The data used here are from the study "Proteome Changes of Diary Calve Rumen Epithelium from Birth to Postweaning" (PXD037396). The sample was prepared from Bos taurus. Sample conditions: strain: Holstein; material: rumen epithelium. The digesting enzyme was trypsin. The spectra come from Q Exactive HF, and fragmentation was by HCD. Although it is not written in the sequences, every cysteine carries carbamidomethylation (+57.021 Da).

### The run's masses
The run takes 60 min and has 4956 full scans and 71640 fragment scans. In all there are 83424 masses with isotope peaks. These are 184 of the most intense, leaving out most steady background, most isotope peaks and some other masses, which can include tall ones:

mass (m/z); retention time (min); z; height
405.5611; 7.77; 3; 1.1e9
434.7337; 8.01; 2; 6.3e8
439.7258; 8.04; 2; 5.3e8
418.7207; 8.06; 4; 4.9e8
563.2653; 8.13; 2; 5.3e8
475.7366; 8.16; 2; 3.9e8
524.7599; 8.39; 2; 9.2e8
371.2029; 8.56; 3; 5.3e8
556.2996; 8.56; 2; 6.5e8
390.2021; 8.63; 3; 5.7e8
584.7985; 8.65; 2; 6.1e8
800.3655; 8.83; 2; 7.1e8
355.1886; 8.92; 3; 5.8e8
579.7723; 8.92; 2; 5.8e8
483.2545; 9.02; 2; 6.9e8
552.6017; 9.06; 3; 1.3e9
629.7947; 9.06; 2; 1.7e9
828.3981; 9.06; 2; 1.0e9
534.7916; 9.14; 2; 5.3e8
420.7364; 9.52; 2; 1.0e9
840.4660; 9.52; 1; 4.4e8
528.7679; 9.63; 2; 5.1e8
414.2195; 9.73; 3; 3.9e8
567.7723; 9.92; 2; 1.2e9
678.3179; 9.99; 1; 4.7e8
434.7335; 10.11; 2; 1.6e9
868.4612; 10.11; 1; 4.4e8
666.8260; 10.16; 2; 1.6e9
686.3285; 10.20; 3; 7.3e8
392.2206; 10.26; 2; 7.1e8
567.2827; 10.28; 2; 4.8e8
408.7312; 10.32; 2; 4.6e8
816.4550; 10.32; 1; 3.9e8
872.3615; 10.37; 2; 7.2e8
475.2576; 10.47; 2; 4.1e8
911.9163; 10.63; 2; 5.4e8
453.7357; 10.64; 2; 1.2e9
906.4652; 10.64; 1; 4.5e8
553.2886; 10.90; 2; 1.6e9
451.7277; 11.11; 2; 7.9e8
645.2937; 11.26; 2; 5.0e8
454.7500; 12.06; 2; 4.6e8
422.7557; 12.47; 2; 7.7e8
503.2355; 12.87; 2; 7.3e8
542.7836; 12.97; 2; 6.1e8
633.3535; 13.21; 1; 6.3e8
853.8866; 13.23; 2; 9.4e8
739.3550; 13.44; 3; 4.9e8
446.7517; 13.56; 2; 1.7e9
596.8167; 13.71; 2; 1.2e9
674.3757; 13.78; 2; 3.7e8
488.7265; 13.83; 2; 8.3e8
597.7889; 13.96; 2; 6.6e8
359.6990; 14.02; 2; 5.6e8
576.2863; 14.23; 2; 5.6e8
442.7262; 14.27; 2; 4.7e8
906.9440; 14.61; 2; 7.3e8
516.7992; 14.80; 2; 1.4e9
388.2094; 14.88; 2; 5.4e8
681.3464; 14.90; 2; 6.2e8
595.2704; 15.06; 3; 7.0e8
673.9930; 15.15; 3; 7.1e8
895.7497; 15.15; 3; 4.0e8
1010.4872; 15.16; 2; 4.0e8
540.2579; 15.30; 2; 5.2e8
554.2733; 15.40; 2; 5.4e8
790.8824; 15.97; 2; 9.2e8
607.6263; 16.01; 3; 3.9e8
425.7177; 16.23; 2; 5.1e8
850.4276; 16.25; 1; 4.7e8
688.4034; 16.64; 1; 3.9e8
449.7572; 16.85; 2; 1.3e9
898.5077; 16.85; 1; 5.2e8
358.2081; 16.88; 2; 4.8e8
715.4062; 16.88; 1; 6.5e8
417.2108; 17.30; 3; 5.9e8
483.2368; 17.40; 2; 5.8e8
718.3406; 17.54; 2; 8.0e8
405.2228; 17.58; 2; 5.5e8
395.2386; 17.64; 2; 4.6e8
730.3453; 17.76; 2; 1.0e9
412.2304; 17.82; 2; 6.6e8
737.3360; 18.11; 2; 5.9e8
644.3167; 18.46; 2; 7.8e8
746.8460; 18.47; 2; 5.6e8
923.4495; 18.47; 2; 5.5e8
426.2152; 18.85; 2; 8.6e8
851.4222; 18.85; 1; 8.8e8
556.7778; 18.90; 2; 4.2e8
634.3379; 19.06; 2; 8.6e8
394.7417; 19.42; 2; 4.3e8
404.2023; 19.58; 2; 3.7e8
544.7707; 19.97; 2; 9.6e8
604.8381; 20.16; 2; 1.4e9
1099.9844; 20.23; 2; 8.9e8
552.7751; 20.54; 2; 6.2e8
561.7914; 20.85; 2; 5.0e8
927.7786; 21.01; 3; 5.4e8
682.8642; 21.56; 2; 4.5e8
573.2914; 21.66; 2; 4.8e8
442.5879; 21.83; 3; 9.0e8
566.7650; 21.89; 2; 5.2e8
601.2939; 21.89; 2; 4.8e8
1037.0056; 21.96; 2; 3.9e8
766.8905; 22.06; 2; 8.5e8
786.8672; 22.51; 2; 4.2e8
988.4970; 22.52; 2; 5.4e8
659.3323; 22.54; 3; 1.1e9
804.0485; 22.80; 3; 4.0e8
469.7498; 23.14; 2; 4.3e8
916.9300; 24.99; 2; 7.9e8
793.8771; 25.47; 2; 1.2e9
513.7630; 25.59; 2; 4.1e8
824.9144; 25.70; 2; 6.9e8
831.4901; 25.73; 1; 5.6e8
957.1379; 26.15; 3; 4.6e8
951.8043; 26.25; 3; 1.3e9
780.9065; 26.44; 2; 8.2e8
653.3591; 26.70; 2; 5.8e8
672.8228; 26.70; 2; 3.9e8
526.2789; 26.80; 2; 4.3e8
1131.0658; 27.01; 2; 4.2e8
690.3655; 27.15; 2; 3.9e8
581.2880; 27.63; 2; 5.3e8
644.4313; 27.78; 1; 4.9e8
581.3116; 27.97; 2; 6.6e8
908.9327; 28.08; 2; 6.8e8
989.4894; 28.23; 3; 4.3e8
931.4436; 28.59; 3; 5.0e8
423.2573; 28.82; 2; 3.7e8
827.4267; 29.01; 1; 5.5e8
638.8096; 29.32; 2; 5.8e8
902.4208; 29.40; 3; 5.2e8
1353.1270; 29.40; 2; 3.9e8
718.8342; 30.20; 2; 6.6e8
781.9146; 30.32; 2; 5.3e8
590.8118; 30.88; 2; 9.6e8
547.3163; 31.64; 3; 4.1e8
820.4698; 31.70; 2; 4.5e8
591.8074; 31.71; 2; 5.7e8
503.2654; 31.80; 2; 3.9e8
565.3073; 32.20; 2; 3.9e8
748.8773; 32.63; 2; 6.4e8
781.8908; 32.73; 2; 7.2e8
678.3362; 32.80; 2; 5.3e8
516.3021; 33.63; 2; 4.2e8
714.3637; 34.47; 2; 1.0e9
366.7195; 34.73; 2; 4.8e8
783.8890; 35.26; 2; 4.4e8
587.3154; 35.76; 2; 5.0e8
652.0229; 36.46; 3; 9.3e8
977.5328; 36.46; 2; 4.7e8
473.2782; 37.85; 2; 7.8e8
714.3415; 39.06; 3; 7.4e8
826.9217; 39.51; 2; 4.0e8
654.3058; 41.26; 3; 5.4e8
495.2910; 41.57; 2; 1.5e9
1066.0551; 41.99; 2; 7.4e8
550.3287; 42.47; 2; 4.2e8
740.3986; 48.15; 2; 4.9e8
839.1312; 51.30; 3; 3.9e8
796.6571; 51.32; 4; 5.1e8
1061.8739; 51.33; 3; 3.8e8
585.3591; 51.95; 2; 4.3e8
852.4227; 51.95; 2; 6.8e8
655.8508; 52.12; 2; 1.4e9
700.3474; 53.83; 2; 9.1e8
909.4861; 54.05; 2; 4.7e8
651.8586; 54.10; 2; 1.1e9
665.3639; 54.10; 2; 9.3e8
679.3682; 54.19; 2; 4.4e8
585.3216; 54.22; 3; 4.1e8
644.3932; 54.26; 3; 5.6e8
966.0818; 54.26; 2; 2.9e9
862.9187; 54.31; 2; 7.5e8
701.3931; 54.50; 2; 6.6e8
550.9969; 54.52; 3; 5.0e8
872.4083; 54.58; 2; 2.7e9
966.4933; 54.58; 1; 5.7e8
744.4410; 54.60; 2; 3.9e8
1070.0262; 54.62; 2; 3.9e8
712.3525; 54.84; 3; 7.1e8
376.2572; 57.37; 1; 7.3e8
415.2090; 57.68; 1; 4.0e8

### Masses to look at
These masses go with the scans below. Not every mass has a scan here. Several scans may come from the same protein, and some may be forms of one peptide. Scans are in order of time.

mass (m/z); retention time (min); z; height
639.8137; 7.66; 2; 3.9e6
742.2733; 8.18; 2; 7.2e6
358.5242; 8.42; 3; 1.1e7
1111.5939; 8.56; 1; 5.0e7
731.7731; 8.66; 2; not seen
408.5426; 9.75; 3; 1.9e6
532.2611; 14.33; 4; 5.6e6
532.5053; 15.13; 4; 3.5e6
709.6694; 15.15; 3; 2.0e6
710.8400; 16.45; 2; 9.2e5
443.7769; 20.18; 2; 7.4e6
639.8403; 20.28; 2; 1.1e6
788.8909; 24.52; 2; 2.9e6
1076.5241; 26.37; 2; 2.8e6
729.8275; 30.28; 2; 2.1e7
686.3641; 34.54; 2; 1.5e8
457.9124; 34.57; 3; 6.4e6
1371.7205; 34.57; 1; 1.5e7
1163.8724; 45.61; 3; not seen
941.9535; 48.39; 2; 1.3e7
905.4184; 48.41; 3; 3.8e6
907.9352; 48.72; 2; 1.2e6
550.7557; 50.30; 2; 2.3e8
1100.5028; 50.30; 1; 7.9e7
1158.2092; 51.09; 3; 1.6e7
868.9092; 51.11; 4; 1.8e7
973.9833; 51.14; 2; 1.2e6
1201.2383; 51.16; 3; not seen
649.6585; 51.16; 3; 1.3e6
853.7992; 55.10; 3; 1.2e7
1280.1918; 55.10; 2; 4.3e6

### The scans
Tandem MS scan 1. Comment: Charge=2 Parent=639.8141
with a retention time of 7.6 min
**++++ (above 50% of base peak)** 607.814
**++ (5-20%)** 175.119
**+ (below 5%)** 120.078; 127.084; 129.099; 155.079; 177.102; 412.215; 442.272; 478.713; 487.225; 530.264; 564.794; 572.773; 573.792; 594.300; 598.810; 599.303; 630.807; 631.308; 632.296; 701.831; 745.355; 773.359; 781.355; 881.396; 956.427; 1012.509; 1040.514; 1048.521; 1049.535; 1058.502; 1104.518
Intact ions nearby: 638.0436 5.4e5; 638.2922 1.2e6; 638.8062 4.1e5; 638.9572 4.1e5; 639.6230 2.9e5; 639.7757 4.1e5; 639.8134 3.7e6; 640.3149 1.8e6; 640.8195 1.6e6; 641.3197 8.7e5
Plausible peptides:
  LKHENEM[+15.9949]ALR and a sodium ion in place of a proton (+21.982 Da), position not fixed by the fragments | outside chance, 30%
Protein: KRT15 protein (KRT15, Q17QL7), if the peptide is right
Fragment assignments: 175.119 -> y1, 530.264 -> b4, 773.359 -> b6, 1104.518 -> b9, 1040.514 -> b9-64, 745.355 -> a6, 607.814 -> parent-64(2+), 630.807 -> parent-18(2+), 631.308 -> parent-17(2+)

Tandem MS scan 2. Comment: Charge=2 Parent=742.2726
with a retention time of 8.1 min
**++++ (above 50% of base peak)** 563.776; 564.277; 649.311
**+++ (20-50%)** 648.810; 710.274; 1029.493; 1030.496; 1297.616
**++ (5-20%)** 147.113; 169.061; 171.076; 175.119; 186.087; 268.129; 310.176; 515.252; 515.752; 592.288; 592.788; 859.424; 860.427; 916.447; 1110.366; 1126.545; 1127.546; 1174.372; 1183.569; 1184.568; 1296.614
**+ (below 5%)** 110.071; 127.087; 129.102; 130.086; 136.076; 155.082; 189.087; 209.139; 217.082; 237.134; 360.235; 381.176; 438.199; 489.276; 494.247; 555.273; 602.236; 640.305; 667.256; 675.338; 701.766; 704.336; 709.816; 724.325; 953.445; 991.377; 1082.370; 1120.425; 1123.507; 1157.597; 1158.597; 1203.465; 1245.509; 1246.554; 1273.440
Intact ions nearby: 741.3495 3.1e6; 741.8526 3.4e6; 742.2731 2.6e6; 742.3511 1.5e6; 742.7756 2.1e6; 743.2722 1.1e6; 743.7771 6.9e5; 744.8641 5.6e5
Plausible peptides:
  SEM[+15.9949]ECQNQEYK plus a sodium ion in place of a proton (+21.982 Da), site not determined | uncertain, 40%
Protein: KRT15 protein (KRT15, Q17QL7), if the peptide is right
Fragment assignments: 147.113 -> y1, 310.176 -> y2, 1120.425 -> y8, 217.082 -> b2, 1174.372 -> b9, 129.102 -> y1-18, 130.086 -> y1-17, 1203.465 -> y9-64, 1273.440 -> b10-64, 189.087 -> a2, 710.274 -> parent-64(2+), 136.076 -> imm. Y

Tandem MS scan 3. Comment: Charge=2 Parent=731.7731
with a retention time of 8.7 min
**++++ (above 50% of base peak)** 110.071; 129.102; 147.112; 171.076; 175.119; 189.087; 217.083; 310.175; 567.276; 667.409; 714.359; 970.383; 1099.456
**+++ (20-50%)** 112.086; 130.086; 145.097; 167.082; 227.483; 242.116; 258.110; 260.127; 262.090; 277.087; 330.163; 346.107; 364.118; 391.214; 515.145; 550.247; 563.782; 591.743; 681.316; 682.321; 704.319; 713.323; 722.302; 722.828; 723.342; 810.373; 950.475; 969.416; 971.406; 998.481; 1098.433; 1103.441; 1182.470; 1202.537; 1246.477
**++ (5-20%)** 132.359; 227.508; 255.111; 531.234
Plausible peptides:
  SEM[+15.9949]ECQ[+0.9840]NQEYK | uncertain, 50%
  SEM[+15.9949]ECQN[+0.9840]QEYK | uncertain, 45%
Protein: KRT15 protein (KRT15, Q17QL7)
Fragment assignments (top candidate): 147.112 -> y1, 310.175 -> y2, 567.276 -> y4, 681.316 -> y5, 810.373 -> y6, 970.383 -> y7, 1099.456 -> y8, 1246.477 -> y9, 217.083 -> b2, 364.118 -> b3, 129.102 -> y1-18, 130.086 -> y1-17, 550.247 -> y4-17, 1182.470 -> y9-64, 346.107 -> b3-18, 189.087 -> a2

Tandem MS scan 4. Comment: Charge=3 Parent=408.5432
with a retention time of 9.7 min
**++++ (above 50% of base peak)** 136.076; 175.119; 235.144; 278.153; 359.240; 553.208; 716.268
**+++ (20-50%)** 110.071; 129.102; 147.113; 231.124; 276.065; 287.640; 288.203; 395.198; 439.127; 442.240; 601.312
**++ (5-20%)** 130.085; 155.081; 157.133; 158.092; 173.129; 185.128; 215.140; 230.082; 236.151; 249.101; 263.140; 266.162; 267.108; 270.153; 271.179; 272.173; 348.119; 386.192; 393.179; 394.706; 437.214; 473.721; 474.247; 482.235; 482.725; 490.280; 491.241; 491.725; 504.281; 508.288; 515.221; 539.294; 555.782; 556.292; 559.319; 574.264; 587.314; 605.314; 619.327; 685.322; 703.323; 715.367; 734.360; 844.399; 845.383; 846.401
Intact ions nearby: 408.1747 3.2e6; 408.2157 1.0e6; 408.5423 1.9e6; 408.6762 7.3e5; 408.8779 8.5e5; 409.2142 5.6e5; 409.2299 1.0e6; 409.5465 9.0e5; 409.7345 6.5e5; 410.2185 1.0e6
Plausible peptides:
  LKHEN[-17.0265]EMALR | probable, 90%
Protein: KRT15 protein (KRT15, Q17QL7)
Fragment assignments: 175.119 -> y1, 288.203 -> y2, 359.240 -> y3, 490.280 -> y4, 619.327 -> y5, 845.383 -> y7, 491.725 -> y8(2+), 555.782 -> y9(2+), 508.288 -> b4, 605.314 -> b5, 734.360 -> b6, 158.092 -> y1-17, 271.179 -> y2-17, 601.312 -> y5-18, 482.725 -> y8-18(2+), 110.071 -> imm. H

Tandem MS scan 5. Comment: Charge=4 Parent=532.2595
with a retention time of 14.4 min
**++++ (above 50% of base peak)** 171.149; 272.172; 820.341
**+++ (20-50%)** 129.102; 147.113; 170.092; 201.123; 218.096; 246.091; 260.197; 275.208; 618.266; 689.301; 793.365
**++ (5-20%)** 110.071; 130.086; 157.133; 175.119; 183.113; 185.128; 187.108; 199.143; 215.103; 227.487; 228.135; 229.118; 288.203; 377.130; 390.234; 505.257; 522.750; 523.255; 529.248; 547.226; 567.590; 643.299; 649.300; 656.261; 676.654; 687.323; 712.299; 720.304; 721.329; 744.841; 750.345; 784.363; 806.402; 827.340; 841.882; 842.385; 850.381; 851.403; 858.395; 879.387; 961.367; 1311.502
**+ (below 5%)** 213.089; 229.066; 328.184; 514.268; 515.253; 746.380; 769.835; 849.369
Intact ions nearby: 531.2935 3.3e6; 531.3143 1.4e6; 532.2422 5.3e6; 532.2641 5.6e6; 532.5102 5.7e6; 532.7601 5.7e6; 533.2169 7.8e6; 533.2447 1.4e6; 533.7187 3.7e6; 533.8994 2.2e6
Plausible peptides:
  VVDLNPDKNCIHTDDDKK | secure, 99%
Protein: Sulfide:quinone oxidoreductase, mitochondrial (SQOR, F1MKF8)
Fragment assignments: 147.113 -> y1, 275.208 -> y2, 390.234 -> y3, 505.257 -> y4, 721.329 -> y6, 858.395 -> y7, 687.323 -> y11(2+), 744.841 -> y12(2+), 793.365 -> y13(2+), 529.248 -> y13(3+), 850.381 -> y14(2+), 643.299 -> y16(3+), 199.143 -> b2, 129.102 -> y1-18, 130.086 -> y1-17, 187.108 -> y3-17(2+), 784.363 -> y13-18(2+), 841.882 -> y14-17(2+), 171.149 -> a2, 328.184 -> int VDL, 110.071 -> imm. H, 842.385 -> y14-17(2+) M+1
Probably mixed in: NMMAACDPR (2+), giving 175.119 -> y1, 246.091 -> b2, 272.172 -> y2, 377.130 -> b3, 547.226 -> y4, 618.266 -> y5, 689.301 -> y6, 820.341 -> y7

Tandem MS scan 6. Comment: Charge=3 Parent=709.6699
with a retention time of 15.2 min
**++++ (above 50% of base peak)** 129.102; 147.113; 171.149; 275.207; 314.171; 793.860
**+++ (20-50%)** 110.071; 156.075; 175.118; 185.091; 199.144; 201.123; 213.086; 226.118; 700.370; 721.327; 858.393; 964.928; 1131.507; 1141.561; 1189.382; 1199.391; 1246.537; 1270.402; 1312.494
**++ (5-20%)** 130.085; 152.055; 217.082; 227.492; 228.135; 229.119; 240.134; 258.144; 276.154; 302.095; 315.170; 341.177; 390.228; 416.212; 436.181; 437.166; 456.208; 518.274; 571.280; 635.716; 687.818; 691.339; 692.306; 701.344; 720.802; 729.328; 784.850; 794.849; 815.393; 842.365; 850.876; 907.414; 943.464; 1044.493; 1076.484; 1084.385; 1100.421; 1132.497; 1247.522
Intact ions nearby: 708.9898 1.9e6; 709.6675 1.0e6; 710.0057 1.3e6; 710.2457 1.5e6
Against scan 5, the neutral mass is about 0.98 Da heavier. Shared peaks include that scan's b2, y1, y2, y3, y6 and y7. Moved by the same mass, divided by the ion's charge: scan 5's y11(2+) to 687.818, y13(2+) to 793.860, y14(2+) to 850.876.
Plausible peptides:
  VVDLNPDKN[+0.9840]CIHTDDDKK | secure, 98%
Protein: Sulfide:quinone oxidoreductase, mitochondrial (SQOR, F1MKF8)
Fragment assignments: 147.113 -> y1, 275.207 -> y2, 390.228 -> y3, 721.327 -> y6, 858.393 -> y7, 1131.507 -> y9, 1246.537 -> y10, 687.818 -> y11(2+), 793.860 -> y13(2+), 850.876 -> y14(2+), 907.414 -> y15(2+), 964.928 -> y16(2+), 199.144 -> b2, 314.171 -> b3, 129.102 -> y1-18, 130.085 -> y1-17, 784.850 -> y13-18(2+), 842.365 -> y14-17(2+), 171.149 -> a2, 185.091 -> int PD-28, 201.123 -> int DL-28, 213.086 -> int PD, 217.082 -> int TD, 228.135 -> int LN, 229.119 -> int DL, 456.208 -> int PDKN[+0.9840], 110.071 -> imm. H

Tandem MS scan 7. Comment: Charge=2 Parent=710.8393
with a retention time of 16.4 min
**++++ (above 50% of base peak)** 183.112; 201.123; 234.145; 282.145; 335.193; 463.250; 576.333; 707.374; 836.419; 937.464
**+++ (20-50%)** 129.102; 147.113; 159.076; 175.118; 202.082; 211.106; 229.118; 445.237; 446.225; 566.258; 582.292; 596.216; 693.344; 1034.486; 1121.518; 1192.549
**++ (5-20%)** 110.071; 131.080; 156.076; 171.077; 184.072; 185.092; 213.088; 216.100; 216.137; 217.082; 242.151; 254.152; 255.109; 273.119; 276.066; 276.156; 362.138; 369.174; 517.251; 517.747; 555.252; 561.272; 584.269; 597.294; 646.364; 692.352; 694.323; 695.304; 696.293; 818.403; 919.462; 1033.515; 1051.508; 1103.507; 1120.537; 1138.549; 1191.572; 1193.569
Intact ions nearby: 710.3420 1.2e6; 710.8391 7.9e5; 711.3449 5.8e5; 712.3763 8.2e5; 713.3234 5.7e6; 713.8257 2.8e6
Plausible peptides: unidentified

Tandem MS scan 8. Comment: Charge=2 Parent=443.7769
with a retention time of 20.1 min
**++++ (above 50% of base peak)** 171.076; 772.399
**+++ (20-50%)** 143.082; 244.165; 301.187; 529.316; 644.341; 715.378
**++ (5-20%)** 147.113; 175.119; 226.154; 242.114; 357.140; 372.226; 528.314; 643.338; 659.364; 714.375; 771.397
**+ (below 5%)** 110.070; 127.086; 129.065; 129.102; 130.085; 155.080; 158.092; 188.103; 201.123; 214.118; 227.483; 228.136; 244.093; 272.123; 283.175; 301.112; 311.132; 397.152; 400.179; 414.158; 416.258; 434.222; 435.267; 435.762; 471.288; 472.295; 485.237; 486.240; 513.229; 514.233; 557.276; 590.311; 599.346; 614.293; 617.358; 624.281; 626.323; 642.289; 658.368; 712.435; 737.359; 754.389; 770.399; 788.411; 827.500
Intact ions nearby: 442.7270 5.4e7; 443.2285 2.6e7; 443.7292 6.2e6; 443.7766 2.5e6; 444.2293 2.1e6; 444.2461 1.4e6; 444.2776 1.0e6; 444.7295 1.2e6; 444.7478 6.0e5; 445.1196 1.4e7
Plausible peptides:
  RLSELLR | uncertain, 60%
Fragment assignments: 175.119 -> y1, 617.358 -> y5, 599.346 -> b5, 712.435 -> b6, 158.092 -> y1-17, 435.267 -> parent-17(2+)

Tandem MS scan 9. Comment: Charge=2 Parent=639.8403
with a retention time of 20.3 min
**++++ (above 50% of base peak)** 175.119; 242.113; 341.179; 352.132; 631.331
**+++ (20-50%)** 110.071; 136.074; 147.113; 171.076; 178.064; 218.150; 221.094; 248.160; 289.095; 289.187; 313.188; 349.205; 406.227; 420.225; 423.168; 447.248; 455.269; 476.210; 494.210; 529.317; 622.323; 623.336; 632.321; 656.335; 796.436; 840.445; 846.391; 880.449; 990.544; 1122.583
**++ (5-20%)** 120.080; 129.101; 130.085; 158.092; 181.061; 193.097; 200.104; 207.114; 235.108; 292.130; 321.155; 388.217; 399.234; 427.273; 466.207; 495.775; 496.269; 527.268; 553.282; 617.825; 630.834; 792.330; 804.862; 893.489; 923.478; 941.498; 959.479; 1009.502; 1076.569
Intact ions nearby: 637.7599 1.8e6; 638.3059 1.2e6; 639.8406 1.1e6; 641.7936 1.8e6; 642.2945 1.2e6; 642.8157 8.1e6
Plausible peptides:
  RLEQEIATYR | secure, 99%
Protein: KRT15 protein (KRT15, Q17QL7) (or a close relative)
Fragment assignments: 175.119 -> y1, 880.449 -> y7, 1009.502 -> y8, 1122.583 -> y9, 399.234 -> b3, 656.335 -> b5, 840.445 -> b7, 941.498 -> b8, 158.092 -> y1-17, 321.155 -> y2-17, 553.282 -> y9-17(2+), 923.478 -> b8-18, 630.834 -> parent-18(2+), 631.331 -> parent-17(2+), 136.074 -> imm. Y

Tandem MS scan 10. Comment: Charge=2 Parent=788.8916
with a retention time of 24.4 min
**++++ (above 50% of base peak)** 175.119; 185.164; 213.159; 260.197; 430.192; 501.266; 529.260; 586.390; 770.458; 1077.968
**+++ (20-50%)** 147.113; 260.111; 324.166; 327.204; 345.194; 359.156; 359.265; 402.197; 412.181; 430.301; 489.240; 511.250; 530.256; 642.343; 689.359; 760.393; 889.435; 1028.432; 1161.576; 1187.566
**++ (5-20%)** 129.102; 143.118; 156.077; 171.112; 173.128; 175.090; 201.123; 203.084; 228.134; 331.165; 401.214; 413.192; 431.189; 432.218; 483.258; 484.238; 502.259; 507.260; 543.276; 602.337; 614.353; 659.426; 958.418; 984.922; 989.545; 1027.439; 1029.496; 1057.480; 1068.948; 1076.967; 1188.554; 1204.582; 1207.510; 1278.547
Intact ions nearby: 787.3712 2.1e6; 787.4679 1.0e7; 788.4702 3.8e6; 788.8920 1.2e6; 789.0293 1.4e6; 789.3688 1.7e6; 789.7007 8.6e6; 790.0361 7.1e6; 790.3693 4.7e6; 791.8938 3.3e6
Plausible peptides:
  MAGIGTREASLGGGGGGK via the M+1 peak | probable, 90%
Protein: KRT15 protein (KRT15, Q17QL7)
Fragment assignments: 147.113 -> y1, 432.218 -> y6, 489.240 -> y7, 689.359 -> y9, 760.393 -> y10, 889.435 -> y11, 203.084 -> b2, 260.111 -> b3, 129.102 -> y1-18, 175.090 -> a2

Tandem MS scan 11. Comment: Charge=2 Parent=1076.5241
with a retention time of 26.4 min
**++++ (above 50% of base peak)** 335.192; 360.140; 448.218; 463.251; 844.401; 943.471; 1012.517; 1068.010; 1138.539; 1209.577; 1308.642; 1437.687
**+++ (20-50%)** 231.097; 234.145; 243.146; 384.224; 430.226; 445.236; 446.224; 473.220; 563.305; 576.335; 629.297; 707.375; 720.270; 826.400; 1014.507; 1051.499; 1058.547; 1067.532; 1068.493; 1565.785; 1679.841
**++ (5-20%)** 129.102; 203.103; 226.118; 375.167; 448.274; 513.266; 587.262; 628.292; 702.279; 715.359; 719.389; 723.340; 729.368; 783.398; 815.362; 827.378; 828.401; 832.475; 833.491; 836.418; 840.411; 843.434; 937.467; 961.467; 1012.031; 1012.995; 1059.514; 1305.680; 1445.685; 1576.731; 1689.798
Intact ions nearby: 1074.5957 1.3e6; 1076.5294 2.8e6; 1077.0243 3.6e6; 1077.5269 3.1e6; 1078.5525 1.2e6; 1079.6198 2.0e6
Plausible peptides:
  TEELNKEVASNTEMIQTSK | secure, 99%
Protein: KRT15 protein (KRT15, Q17QL7)
Fragment assignments: 234.145 -> y2, 335.192 -> y3, 463.251 -> y4, 576.335 -> y5, 707.375 -> y6, 836.418 -> y7, 937.467 -> y8, 1051.499 -> y9, 1138.539 -> y10, 1209.577 -> y11, 1308.642 -> y12, 1437.687 -> y13, 1565.785 -> y14, 783.398 -> y14(2+), 1679.841 -> y15, 840.411 -> y15(2+), 961.467 -> y17(2+), 231.097 -> b2, 360.140 -> b3, 473.220 -> b4, 587.262 -> b5, 715.359 -> b6, 844.401 -> b7, 943.471 -> b8, 1014.507 -> b9, 1445.685 -> b13, 723.340 -> b13(2+), 1576.731 -> b14, 1689.798 -> b15, 129.102 -> y1-18, 445.236 -> y4-18, 446.224 -> y4-17, 826.400 -> b7-18, 827.378 -> b7-17, 203.103 -> a2, 1067.532 -> parent-18(2+), 1068.010 -> parent-17(2+), 243.146 -> int NK, 430.226 -> int IQTS

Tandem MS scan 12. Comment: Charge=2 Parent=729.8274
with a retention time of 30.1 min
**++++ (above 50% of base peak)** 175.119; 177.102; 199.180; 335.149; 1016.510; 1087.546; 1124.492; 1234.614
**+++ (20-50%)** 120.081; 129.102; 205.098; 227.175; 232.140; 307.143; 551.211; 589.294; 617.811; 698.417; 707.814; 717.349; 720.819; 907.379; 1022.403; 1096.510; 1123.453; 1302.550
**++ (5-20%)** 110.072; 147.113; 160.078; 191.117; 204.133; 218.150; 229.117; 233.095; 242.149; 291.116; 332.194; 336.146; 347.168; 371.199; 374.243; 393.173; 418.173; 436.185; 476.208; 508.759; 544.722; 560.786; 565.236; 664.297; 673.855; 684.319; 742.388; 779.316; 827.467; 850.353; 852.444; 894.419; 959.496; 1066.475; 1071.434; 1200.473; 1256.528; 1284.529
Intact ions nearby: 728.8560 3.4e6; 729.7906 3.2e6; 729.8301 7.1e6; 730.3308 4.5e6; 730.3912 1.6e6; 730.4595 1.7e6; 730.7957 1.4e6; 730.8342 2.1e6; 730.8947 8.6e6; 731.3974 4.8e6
Plausible peptides:
  AGLESTLAETECR with a sodium ion in place of a proton (+21.982 Da) (unlocalised) | uncertain, 40%
Protein: KRT15 protein (KRT15, Q17QL7), if the peptide is right
Fragment assignments: 175.119 -> y1, 335.149 -> y2, 565.236 -> y4, 1066.475 -> y9, 242.149 -> b3, 393.173 -> b4, 894.419 -> b9, 1124.492 -> b11, 1284.529 -> b12, 1200.473 -> y10-17, 1096.510 -> a11, 720.819 -> parent-18(2+)

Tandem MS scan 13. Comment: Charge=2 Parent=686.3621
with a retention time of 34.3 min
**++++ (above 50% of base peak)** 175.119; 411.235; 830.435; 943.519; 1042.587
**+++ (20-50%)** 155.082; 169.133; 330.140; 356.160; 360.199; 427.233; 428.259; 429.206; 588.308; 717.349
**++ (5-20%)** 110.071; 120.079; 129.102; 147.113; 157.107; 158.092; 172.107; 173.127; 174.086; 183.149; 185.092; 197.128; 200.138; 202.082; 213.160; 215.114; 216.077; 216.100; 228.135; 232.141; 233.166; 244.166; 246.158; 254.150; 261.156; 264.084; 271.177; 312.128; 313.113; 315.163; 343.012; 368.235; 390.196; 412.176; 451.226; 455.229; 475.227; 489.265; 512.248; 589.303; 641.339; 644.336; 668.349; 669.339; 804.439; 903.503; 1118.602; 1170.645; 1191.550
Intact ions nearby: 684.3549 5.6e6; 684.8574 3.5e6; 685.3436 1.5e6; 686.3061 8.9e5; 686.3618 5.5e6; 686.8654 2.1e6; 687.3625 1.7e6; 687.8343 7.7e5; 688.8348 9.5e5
Plausible peptides:
  NSQVILEIDNAR | secure, 99%
Protein: KRT15 protein (KRT15, Q17QL7)
Fragment assignments: 175.119 -> y1, 246.158 -> y2, 360.199 -> y3, 475.227 -> y4, 588.308 -> y5, 717.349 -> y6, 830.435 -> y7, 943.519 -> y8, 1042.587 -> y9, 1170.645 -> y10, 202.082 -> b2, 330.140 -> b3, 429.206 -> b4, 157.107 -> y1-18, 158.092 -> y1-17, 312.128 -> b3-18, 313.113 -> b3-17, 174.086 -> a2, 200.138 -> int QV-28, 213.160 -> int VI, 228.135 -> int QV, 315.163 -> int SQV

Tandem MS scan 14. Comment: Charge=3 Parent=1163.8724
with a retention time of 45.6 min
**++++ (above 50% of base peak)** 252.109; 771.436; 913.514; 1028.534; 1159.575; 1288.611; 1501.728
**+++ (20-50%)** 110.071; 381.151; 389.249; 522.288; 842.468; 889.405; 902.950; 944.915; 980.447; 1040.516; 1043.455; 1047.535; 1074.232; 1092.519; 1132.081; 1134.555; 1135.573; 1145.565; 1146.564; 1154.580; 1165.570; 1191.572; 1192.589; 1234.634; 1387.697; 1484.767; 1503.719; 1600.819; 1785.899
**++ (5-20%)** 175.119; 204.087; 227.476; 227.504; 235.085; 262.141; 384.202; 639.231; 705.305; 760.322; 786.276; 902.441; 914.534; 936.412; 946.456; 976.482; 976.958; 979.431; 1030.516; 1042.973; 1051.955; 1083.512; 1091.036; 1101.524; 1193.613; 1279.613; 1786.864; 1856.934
Plausible peptides:
  NHEEEM[+15.9949]KEFSNQLAGQVNVEMDAAPAVDLTR via the M+1 peak | probable, 90%
Protein: KRT15 protein (KRT15, Q17QL7)
Fragment assignments: 175.119 -> y1, 389.249 -> y3, 771.436 -> y7, 842.468 -> y8, 913.514 -> y9, 1028.534 -> y10, 1159.575 -> y11, 1288.611 -> y12, 1387.697 -> y13, 1501.728 -> y14, 1600.819 -> y15, 1785.899 -> y17, 1856.934 -> y18, 252.109 -> b2, 381.151 -> b3, 639.231 -> b5, 786.276 -> b6, 760.322 -> b12(2+), 944.915 -> b16(2+), 976.482 -> y19-18(2+), 1040.516 -> y20-18(2+), 1279.613 -> y24-17(2+), 235.085 -> b2-17, 936.412 -> b16-17(2+), 1042.973 -> b18-17(2+), 110.071 -> imm. H

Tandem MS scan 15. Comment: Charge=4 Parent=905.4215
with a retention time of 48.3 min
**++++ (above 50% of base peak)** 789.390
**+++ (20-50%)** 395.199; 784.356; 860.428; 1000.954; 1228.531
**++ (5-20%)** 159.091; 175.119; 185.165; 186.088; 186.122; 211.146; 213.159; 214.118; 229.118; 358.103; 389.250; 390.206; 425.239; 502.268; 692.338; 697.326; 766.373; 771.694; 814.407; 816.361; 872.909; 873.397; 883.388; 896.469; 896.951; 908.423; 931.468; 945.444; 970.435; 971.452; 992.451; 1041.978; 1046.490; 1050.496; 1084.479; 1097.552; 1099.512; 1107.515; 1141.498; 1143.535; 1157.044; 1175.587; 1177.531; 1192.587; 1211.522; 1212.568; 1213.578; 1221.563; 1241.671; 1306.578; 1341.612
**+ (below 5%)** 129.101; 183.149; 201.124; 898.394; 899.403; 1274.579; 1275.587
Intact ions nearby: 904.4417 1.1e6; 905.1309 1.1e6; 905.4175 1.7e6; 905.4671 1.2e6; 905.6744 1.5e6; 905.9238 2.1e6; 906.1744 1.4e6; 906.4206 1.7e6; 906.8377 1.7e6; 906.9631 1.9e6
Plausible peptides:
  KNHEEEMKEFSNQLAGQVNVEM[+15.9949]DAAPAVDLTR via the M+2 peak | uncertain, 55%
  KNHEEEMKEFSNQLAGQVNVEMDAAP[+15.9949]AVDLTR via the M+2 peak | outside chance, 35%
Protein: KRT15 protein (KRT15, Q17QL7)
Fragment assignments (top candidate): 175.119 -> y1, 389.250 -> y3, 1175.587 -> y11, 816.361 -> b13(2+), 872.909 -> b14(2+), 908.423 -> b15(2+), 1000.954 -> b17(2+), 1050.496 -> b18(2+), 1107.515 -> b19(2+), 1157.044 -> b20(2+), 771.694 -> b20(3+), 1221.563 -> b21(2+), 186.122 -> y3-18(2+), 896.469 -> y9-17, 899.403 -> b15-18(2+), 992.451 -> b17-17(2+), 1041.978 -> b18-17(2+), 1212.568 -> b21-18(2+)

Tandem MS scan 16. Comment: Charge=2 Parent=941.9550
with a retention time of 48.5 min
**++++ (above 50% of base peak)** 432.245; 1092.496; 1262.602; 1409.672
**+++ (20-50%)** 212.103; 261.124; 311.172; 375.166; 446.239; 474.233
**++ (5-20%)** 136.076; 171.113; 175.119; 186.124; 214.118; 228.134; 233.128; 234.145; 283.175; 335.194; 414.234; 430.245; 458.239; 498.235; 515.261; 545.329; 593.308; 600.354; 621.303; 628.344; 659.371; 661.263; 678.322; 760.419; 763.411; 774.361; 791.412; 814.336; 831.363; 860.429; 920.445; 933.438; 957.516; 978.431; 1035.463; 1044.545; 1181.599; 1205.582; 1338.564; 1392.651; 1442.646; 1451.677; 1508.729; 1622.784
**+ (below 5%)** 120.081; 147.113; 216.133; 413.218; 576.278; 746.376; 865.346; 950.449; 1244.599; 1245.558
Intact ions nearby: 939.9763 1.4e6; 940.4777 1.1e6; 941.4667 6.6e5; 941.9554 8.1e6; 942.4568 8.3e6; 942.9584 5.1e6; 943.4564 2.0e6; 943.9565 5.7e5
Plausible peptides:
  YPNVFGIGDCTNLPTSK | secure, 99%
Protein: Sulfide:quinone oxidoreductase, mitochondrial (SQOR, F1MKF8)
Fragment assignments: 147.113 -> y1, 234.145 -> y2, 335.194 -> y3, 432.245 -> y4, 545.329 -> y5, 659.371 -> y6, 760.419 -> y7, 920.445 -> y8, 1092.496 -> y10, 1205.582 -> y11, 1262.602 -> y12, 1409.672 -> y13, 1508.729 -> y14, 1622.784 -> y15, 860.429 -> y16(2+), 261.124 -> b2, 375.166 -> b3, 474.233 -> b4, 621.303 -> b5, 678.322 -> b6, 791.412 -> b7, 1338.564 -> b12, 1451.677 -> b13, 216.133 -> y2-18, 414.234 -> y4-18, 1244.599 -> y12-18, 1392.651 -> y13-17, 233.128 -> a2, 446.239 -> a4, 593.308 -> a5, 763.411 -> a7, 933.438 -> parent-17(2+), 171.113 -> int GI, 186.124 -> int NV-28, 212.103 -> int PN, 214.118 -> int NV, 228.134 -> int NL, 311.172 -> int PNV, 458.239 -> int PNVF, 515.261 -> int PNVFG, 628.344 -> int PNVFGI, 120.081 -> imm. F, 136.076 -> imm. Y

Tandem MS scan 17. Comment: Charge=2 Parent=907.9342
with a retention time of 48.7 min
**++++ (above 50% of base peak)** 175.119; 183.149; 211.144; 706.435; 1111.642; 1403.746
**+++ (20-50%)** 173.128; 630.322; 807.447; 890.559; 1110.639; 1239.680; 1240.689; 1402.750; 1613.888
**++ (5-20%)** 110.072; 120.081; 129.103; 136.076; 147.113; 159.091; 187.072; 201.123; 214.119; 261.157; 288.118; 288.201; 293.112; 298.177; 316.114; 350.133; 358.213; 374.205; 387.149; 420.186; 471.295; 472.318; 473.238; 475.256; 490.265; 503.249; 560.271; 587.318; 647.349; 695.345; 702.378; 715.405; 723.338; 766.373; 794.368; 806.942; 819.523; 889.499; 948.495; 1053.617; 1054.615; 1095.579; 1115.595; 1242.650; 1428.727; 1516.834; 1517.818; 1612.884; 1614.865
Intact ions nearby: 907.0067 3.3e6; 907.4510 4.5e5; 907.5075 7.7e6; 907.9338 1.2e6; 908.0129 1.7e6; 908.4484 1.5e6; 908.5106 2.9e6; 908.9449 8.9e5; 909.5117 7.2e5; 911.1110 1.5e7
Plausible peptides:
  DAEAWFFSKTEELNK | probable, 90%
Protein: KRT15 protein (KRT15, Q17QL7)
Fragment assignments: 147.113 -> y1, 261.157 -> y2, 948.495 -> y8, 1095.579 -> y9, 1242.650 -> y10, 1428.727 -> y11, 187.072 -> b2, 316.114 -> b3, 387.149 -> b4, 129.103 -> y1-18, 288.118 -> a3, 120.081 -> imm. F, 159.091 -> imm. W

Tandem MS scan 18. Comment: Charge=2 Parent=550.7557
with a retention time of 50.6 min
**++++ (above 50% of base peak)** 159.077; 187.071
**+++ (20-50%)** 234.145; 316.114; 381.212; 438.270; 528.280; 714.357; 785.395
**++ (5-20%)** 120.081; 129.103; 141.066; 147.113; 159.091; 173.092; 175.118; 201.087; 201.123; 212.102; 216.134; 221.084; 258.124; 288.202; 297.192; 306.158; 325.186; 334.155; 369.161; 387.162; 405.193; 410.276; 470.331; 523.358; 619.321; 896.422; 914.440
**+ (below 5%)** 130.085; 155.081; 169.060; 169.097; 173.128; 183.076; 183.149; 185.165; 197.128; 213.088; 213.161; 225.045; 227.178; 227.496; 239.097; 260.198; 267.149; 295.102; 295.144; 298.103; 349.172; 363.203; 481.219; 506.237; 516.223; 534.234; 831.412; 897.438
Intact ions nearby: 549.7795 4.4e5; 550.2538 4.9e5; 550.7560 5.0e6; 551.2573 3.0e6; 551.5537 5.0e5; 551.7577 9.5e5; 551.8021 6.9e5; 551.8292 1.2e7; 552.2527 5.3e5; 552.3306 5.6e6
Against scan 17, the neutral mass is about 714.36 Da lighter. Recurring here: scan 17's b2, b3 and y1. Shifted by that mass: that scan's y8 to 234.145 (y2 here), y9 to 381.212 (y3 here), y10 to 528.280 (y4 here), y11 to 714.357 (y5 here).
Plausible peptides:
  DAEAWFFSK | secure, 99%
Protein: KRT15 protein (KRT15, Q17QL7)
Fragment assignments: 147.113 -> y1, 234.145 -> y2, 381.212 -> y3, 528.280 -> y4, 714.357 -> y5, 785.395 -> y6, 914.440 -> y7, 187.071 -> b2, 316.114 -> b3, 129.103 -> y1-18, 130.085 -> y1-17, 216.134 -> y2-18, 363.203 -> y3-18, 349.172 -> y5-17(2+), 896.422 -> y7-18, 169.060 -> b2-18, 298.103 -> b3-18, 159.077 -> a2, 173.092 -> int AE-28, 183.076 -> int AE-18, 201.087 -> int AE, 258.124 -> int AW, 267.149 -> int FF-28, 295.144 -> int FF, 306.158 -> int WF-28, 334.155 -> int WF, 387.162 -> int EAW, 405.193 -> int AWF, 481.219 -> int WFF, 534.234 -> int EAWF, 120.081 -> imm. F, 159.091 -> imm. W

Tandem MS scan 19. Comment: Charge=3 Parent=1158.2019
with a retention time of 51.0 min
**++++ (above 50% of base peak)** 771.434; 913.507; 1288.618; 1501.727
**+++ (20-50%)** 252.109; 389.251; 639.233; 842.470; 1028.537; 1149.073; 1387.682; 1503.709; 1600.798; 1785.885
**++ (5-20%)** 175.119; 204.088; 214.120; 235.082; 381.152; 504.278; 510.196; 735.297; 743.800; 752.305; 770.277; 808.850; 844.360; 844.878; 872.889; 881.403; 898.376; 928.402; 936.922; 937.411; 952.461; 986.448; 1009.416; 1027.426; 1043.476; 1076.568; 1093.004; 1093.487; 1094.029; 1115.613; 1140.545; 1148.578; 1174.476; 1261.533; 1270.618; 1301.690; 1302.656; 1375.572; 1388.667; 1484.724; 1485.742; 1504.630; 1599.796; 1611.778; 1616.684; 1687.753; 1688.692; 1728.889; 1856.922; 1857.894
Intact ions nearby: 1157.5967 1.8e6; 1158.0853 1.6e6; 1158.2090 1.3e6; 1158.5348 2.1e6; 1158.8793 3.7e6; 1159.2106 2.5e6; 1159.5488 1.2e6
Plausible peptides:
  NHEEEMKEFSNQLAGQVNVEMDAAPAVDLTR | secure, 99%
Protein: KRT15 protein (KRT15, Q17QL7)
Fragment assignments: 175.119 -> y1, 389.251 -> y3, 504.278 -> y4, 771.434 -> y7, 842.470 -> y8, 913.507 -> y9, 1028.537 -> y10, 1288.618 -> y12, 1387.682 -> y13, 1501.727 -> y14, 1600.798 -> y15, 1728.889 -> y16, 1785.885 -> y17, 1856.922 -> y18, 252.109 -> b2, 381.152 -> b3, 510.196 -> b4, 639.233 -> b5, 770.277 -> b6, 898.376 -> b7, 1027.426 -> b8, 1174.476 -> b9, 1261.533 -> b10, 1375.572 -> b11, 752.305 -> b12(2+), 1616.684 -> b13, 808.850 -> b13(2+), 1687.753 -> b14, 844.360 -> b14(2+), 872.889 -> b15(2+), 936.922 -> b16(2+), 986.448 -> b17(2+), 1043.476 -> b18(2+), 1093.004 -> b19(2+), 1270.618 -> y12-18, 1484.724 -> y14-17, 235.082 -> b2-17, 1009.416 -> b8-18, 743.800 -> b12-17(2+), 928.402 -> b16-17(2+), 214.120 -> int VN

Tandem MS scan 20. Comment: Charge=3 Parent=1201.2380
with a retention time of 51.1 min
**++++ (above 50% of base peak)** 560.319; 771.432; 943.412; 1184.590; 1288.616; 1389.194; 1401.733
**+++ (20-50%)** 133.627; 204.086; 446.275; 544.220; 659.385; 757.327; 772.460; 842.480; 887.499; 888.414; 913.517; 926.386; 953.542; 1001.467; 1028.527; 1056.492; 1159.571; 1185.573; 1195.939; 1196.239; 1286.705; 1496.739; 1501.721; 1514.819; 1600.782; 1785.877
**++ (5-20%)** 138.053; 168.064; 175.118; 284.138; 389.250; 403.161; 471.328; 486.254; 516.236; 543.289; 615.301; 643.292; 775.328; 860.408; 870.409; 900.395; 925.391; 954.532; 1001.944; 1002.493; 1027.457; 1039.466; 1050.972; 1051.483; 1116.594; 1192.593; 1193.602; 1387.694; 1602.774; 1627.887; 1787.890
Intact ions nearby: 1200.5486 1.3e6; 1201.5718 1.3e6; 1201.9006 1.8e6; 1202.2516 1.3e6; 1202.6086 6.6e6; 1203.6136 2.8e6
Plausible peptides:
  KN[+0.9840]HEEEMKEFSNQLAGQVNVEMDAAPAVDLTR | uncertain, 40%
  KNHEEEMKEFSNQLAGQVNVEMDAAPAVDLTR via the M+1 peak | outside chance, 30%
  KNHEEEMKEFSN[+0.9840]QLAGQVNVEMDAAPAVDLTR | outside chance, 15%
Protein: KRT15 protein (KRT15, Q17QL7), if the peptide is right
Fragment assignments (top candidate): 175.118 -> y1, 389.250 -> y3, 771.432 -> y7, 842.480 -> y8, 913.517 -> y9, 1028.527 -> y10, 1159.571 -> y11, 1288.616 -> y12, 1387.694 -> y13, 1501.721 -> y14, 1600.782 -> y15, 1785.877 -> y17, 1027.457 -> b8, 1001.467 -> b17(2+), 1050.972 -> b18(2+), 1602.774 -> y29-17(2+), 643.292 -> b10-18(2+), 900.395 -> b15-17(2+), 1051.483 -> b18(2+) M+1

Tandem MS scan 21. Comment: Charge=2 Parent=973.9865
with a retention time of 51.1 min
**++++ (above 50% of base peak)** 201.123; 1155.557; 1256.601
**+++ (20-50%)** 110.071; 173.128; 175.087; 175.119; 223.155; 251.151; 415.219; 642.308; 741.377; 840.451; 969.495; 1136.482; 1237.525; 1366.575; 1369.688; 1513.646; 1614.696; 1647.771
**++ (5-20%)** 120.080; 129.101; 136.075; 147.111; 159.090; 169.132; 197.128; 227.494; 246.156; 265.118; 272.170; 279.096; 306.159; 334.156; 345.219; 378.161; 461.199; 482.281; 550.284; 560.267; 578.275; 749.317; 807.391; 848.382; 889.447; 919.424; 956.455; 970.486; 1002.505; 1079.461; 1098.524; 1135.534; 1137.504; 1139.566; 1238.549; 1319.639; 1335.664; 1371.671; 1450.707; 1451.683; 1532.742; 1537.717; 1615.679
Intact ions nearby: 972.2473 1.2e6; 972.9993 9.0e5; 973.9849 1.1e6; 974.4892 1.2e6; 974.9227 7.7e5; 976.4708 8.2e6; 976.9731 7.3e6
Plausible peptides:
  SLVDYLTGEEVVCHVAR | secure, 99%
Protein: Large ribosomal subunit protein mL44 (MRPL44, Q2KIS2)
Fragment assignments: 175.119 -> y1, 246.156 -> y2, 345.219 -> y3, 482.281 -> y4, 642.308 -> y5, 741.377 -> y6, 840.451 -> y7, 969.495 -> y8, 1098.524 -> y9, 1155.557 -> y10, 1256.601 -> y11, 1369.688 -> y12, 1532.742 -> y13, 1647.771 -> y14, 201.123 -> b2, 415.219 -> b4, 578.275 -> b5, 560.267 -> b5-18, 173.128 -> a2, 550.284 -> a5, 279.096 -> int DY, 110.071 -> imm. H, 136.075 -> imm. Y

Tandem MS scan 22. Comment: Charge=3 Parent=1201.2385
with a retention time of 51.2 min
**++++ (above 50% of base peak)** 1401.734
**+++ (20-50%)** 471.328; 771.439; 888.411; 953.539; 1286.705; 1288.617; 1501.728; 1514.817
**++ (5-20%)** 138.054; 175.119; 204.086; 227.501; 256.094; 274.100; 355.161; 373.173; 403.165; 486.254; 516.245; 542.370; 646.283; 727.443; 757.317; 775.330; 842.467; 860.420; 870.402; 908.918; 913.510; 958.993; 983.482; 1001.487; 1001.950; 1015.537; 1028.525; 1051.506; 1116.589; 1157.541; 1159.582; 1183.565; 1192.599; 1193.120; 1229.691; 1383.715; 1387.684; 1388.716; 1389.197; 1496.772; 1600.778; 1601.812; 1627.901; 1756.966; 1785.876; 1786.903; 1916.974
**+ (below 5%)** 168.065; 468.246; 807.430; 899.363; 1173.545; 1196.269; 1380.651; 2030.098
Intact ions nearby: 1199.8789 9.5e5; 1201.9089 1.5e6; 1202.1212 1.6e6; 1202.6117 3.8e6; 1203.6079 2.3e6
Compared with scan 19, the neutral mass is about 129.11 Da heavier. The peaks in common include scan 19's y8, y9, y10, y12, y13, y14, y15 and y17. Shifted by that mass, divided by the ion's charge: scan 19's b14(2+) to 908.918 (b15(2+) here), b19(2+) to 1157.541 (b20(2+) here).
Plausible peptides:
  KN[+0.9840]HEEEMKEFSNQLAGQVNVEMDAAPAVDLTR | favoured, 65%
  KNHEEEMKEFSN[+0.9840]QLAGQVNVEMDAAPAVDLTR | outside chance, 10%
Protein: KRT15 protein (KRT15, Q17QL7), if the peptide is right
Fragment assignments (top candidate): 175.119 -> y1, 771.439 -> y7, 842.467 -> y8, 913.510 -> y9, 1028.525 -> y10, 1159.582 -> y11, 1288.617 -> y12, 1387.684 -> y13, 1501.728 -> y14, 1600.778 -> y15, 1785.876 -> y17, 899.363 -> b7, 908.918 -> b15(2+), 1157.541 -> b20(2+)

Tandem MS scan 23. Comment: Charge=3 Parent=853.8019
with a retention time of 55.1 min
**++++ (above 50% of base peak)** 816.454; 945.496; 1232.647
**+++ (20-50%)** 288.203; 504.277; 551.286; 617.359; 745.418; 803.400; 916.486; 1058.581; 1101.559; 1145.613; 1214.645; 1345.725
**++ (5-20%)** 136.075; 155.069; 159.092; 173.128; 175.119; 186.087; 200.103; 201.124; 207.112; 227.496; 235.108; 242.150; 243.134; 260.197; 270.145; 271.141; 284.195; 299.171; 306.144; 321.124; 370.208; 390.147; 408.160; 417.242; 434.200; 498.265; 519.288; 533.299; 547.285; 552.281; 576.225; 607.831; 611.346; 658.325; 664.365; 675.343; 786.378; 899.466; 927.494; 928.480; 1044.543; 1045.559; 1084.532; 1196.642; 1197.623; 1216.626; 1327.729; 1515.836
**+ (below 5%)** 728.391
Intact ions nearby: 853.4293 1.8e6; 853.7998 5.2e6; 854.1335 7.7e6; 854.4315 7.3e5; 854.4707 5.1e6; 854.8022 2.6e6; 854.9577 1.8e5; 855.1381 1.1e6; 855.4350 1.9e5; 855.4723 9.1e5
Plausible peptides:
  YAAQLQQIQGLISSIEAQLSELR | secure, 99%
Protein: KRT15 protein (KRT15, Q17QL7)
Fragment assignments: 175.119 -> y1, 288.203 -> y2, 417.242 -> y3, 504.277 -> y4, 617.359 -> y5, 745.418 -> y6, 816.454 -> y7, 945.496 -> y8, 1058.581 -> y9, 1145.613 -> y10, 1232.647 -> y11, 1345.725 -> y12, 1515.836 -> y14, 235.108 -> b2, 306.144 -> b3, 434.200 -> b4, 547.285 -> b5, 675.343 -> b6, 803.400 -> b7, 916.486 -> b8, 1044.543 -> b9, 1101.559 -> b10, 1214.645 -> b11, 1327.729 -> b12, 728.391 -> y6-17, 927.494 -> y8-18, 664.365 -> y12-18(2+), 786.378 -> b7-17, 899.466 -> b8-17, 1084.532 -> b10-17, 1196.642 -> b11-18, 1197.623 -> b11-17, 207.112 -> a2, 519.288 -> a5, 173.128 -> int IS-28, 186.087 -> int QG, 200.103 -> int AQ, 201.124 -> int IS, 242.150 -> int QL, 243.134 -> int IE, 271.141 -> int AAQ, 284.195 -> int GLI, 299.171 -> int IQG, 370.208 -> int QLQ, 498.265 -> int QLQQ, 136.075 -> imm. Y

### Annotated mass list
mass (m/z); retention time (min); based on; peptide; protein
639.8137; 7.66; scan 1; LKHENEM[+15.9949]ALR with a sodium ion in place of a proton (+21.982 Da) (unlocalised) (only a guess); KRT15, if the peptide is right
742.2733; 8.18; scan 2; SEM[+15.9949]ECQNQEYK with a sodium ion in place of a proton (+21.982 Da) (unlocalised) (only a guess); KRT15, if the peptide is right
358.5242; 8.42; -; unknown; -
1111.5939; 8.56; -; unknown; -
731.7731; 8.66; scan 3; SEM[+15.9949]ECQ[+0.9840]NQEYK (site uncertain); KRT15
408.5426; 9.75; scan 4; LKHEN[-17.0265]EMALR; KRT15
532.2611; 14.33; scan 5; VVDLNPDKNCIHTDDDKK; SQOR
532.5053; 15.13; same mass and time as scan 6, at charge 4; VVDLNPDKN[+0.9840]CIHTDDDKK; SQOR
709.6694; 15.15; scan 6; VVDLNPDKN[+0.9840]CIHTDDDKK; SQOR
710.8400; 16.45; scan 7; unknown; -
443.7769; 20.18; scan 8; RLSELLR (uncertain); -
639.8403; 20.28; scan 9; RLEQEIATYR; KRT15 (or a close relative)
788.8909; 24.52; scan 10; MAGIGTREASLGGGGGGK via the M+1 peak; KRT15
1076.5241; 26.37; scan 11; TEELNKEVASNTEMIQTSK; KRT15
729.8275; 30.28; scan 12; AGLESTLAETECR with a sodium ion in place of a proton (+21.982 Da); the site is not settled (only a guess); KRT15, if the peptide is right
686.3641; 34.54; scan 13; NSQVILEIDNAR; KRT15
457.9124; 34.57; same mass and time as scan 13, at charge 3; NSQVILEIDNAR; KRT15
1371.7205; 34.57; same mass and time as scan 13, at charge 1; NSQVILEIDNAR; KRT15
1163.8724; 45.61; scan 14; NHEEEM[+15.9949]KEFSNQLAGQVNVEMDAAPAVDLTR via the M+1 peak; KRT15
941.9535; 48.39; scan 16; YPNVFGIGDCTNLPTSK; SQOR
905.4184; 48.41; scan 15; KNHEEEMKEFSNQLAGQVNVEM[+15.9949]DAAPAVDLTR via the M+2 peak (site uncertain); KRT15
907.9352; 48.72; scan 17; DAEAWFFSKTEELNK; KRT15
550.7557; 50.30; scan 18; DAEAWFFSK; KRT15
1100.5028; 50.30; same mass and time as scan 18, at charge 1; DAEAWFFSK; KRT15
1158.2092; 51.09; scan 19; NHEEEMKEFSNQLAGQVNVEMDAAPAVDLTR; KRT15
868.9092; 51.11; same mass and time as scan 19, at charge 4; NHEEEMKEFSNQLAGQVNVEMDAAPAVDLTR; KRT15
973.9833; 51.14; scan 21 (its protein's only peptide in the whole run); SLVDYLTGEEVVCHVAR; MRPL44 (rests on one peptide)
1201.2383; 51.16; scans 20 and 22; KN[+0.9840]HEEEMKEFSNQLAGQVNVEMDAAPAVDLTR (uncertain); KRT15, if the peptide is right
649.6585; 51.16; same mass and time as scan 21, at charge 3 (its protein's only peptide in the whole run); SLVDYLTGEEVVCHVAR; MRPL44 (rests on one peptide)
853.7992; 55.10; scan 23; YAAQLQQIQGLISSIEAQLSELR; KRT15
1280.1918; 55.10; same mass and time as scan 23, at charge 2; YAAQLQQIQGLISSIEAQLSELR; KRT15

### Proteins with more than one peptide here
- Scans 3, 4, 9, 10, 11, 13, 14, 15, 17, 18, 19 and 23: 11 peptides of KRT15 protein (KRT15, Q17QL7). These scans cover residues 172-183, 191-200, 240-271, 290-317, 355-388, 396-405 and 415-432 of its 453 residues. 1 of the peptides could also come from a close relative. Scans 1, 2, 12, 20 and 22 may belong here too.
- Scans 5, 6 and 16: 2 peptides of Sulfide:quinone oxidoreductase, mitochondrial (SQOR, F1MKF8). These scans cover residues 118-135 and 328-344 of its 450 residues.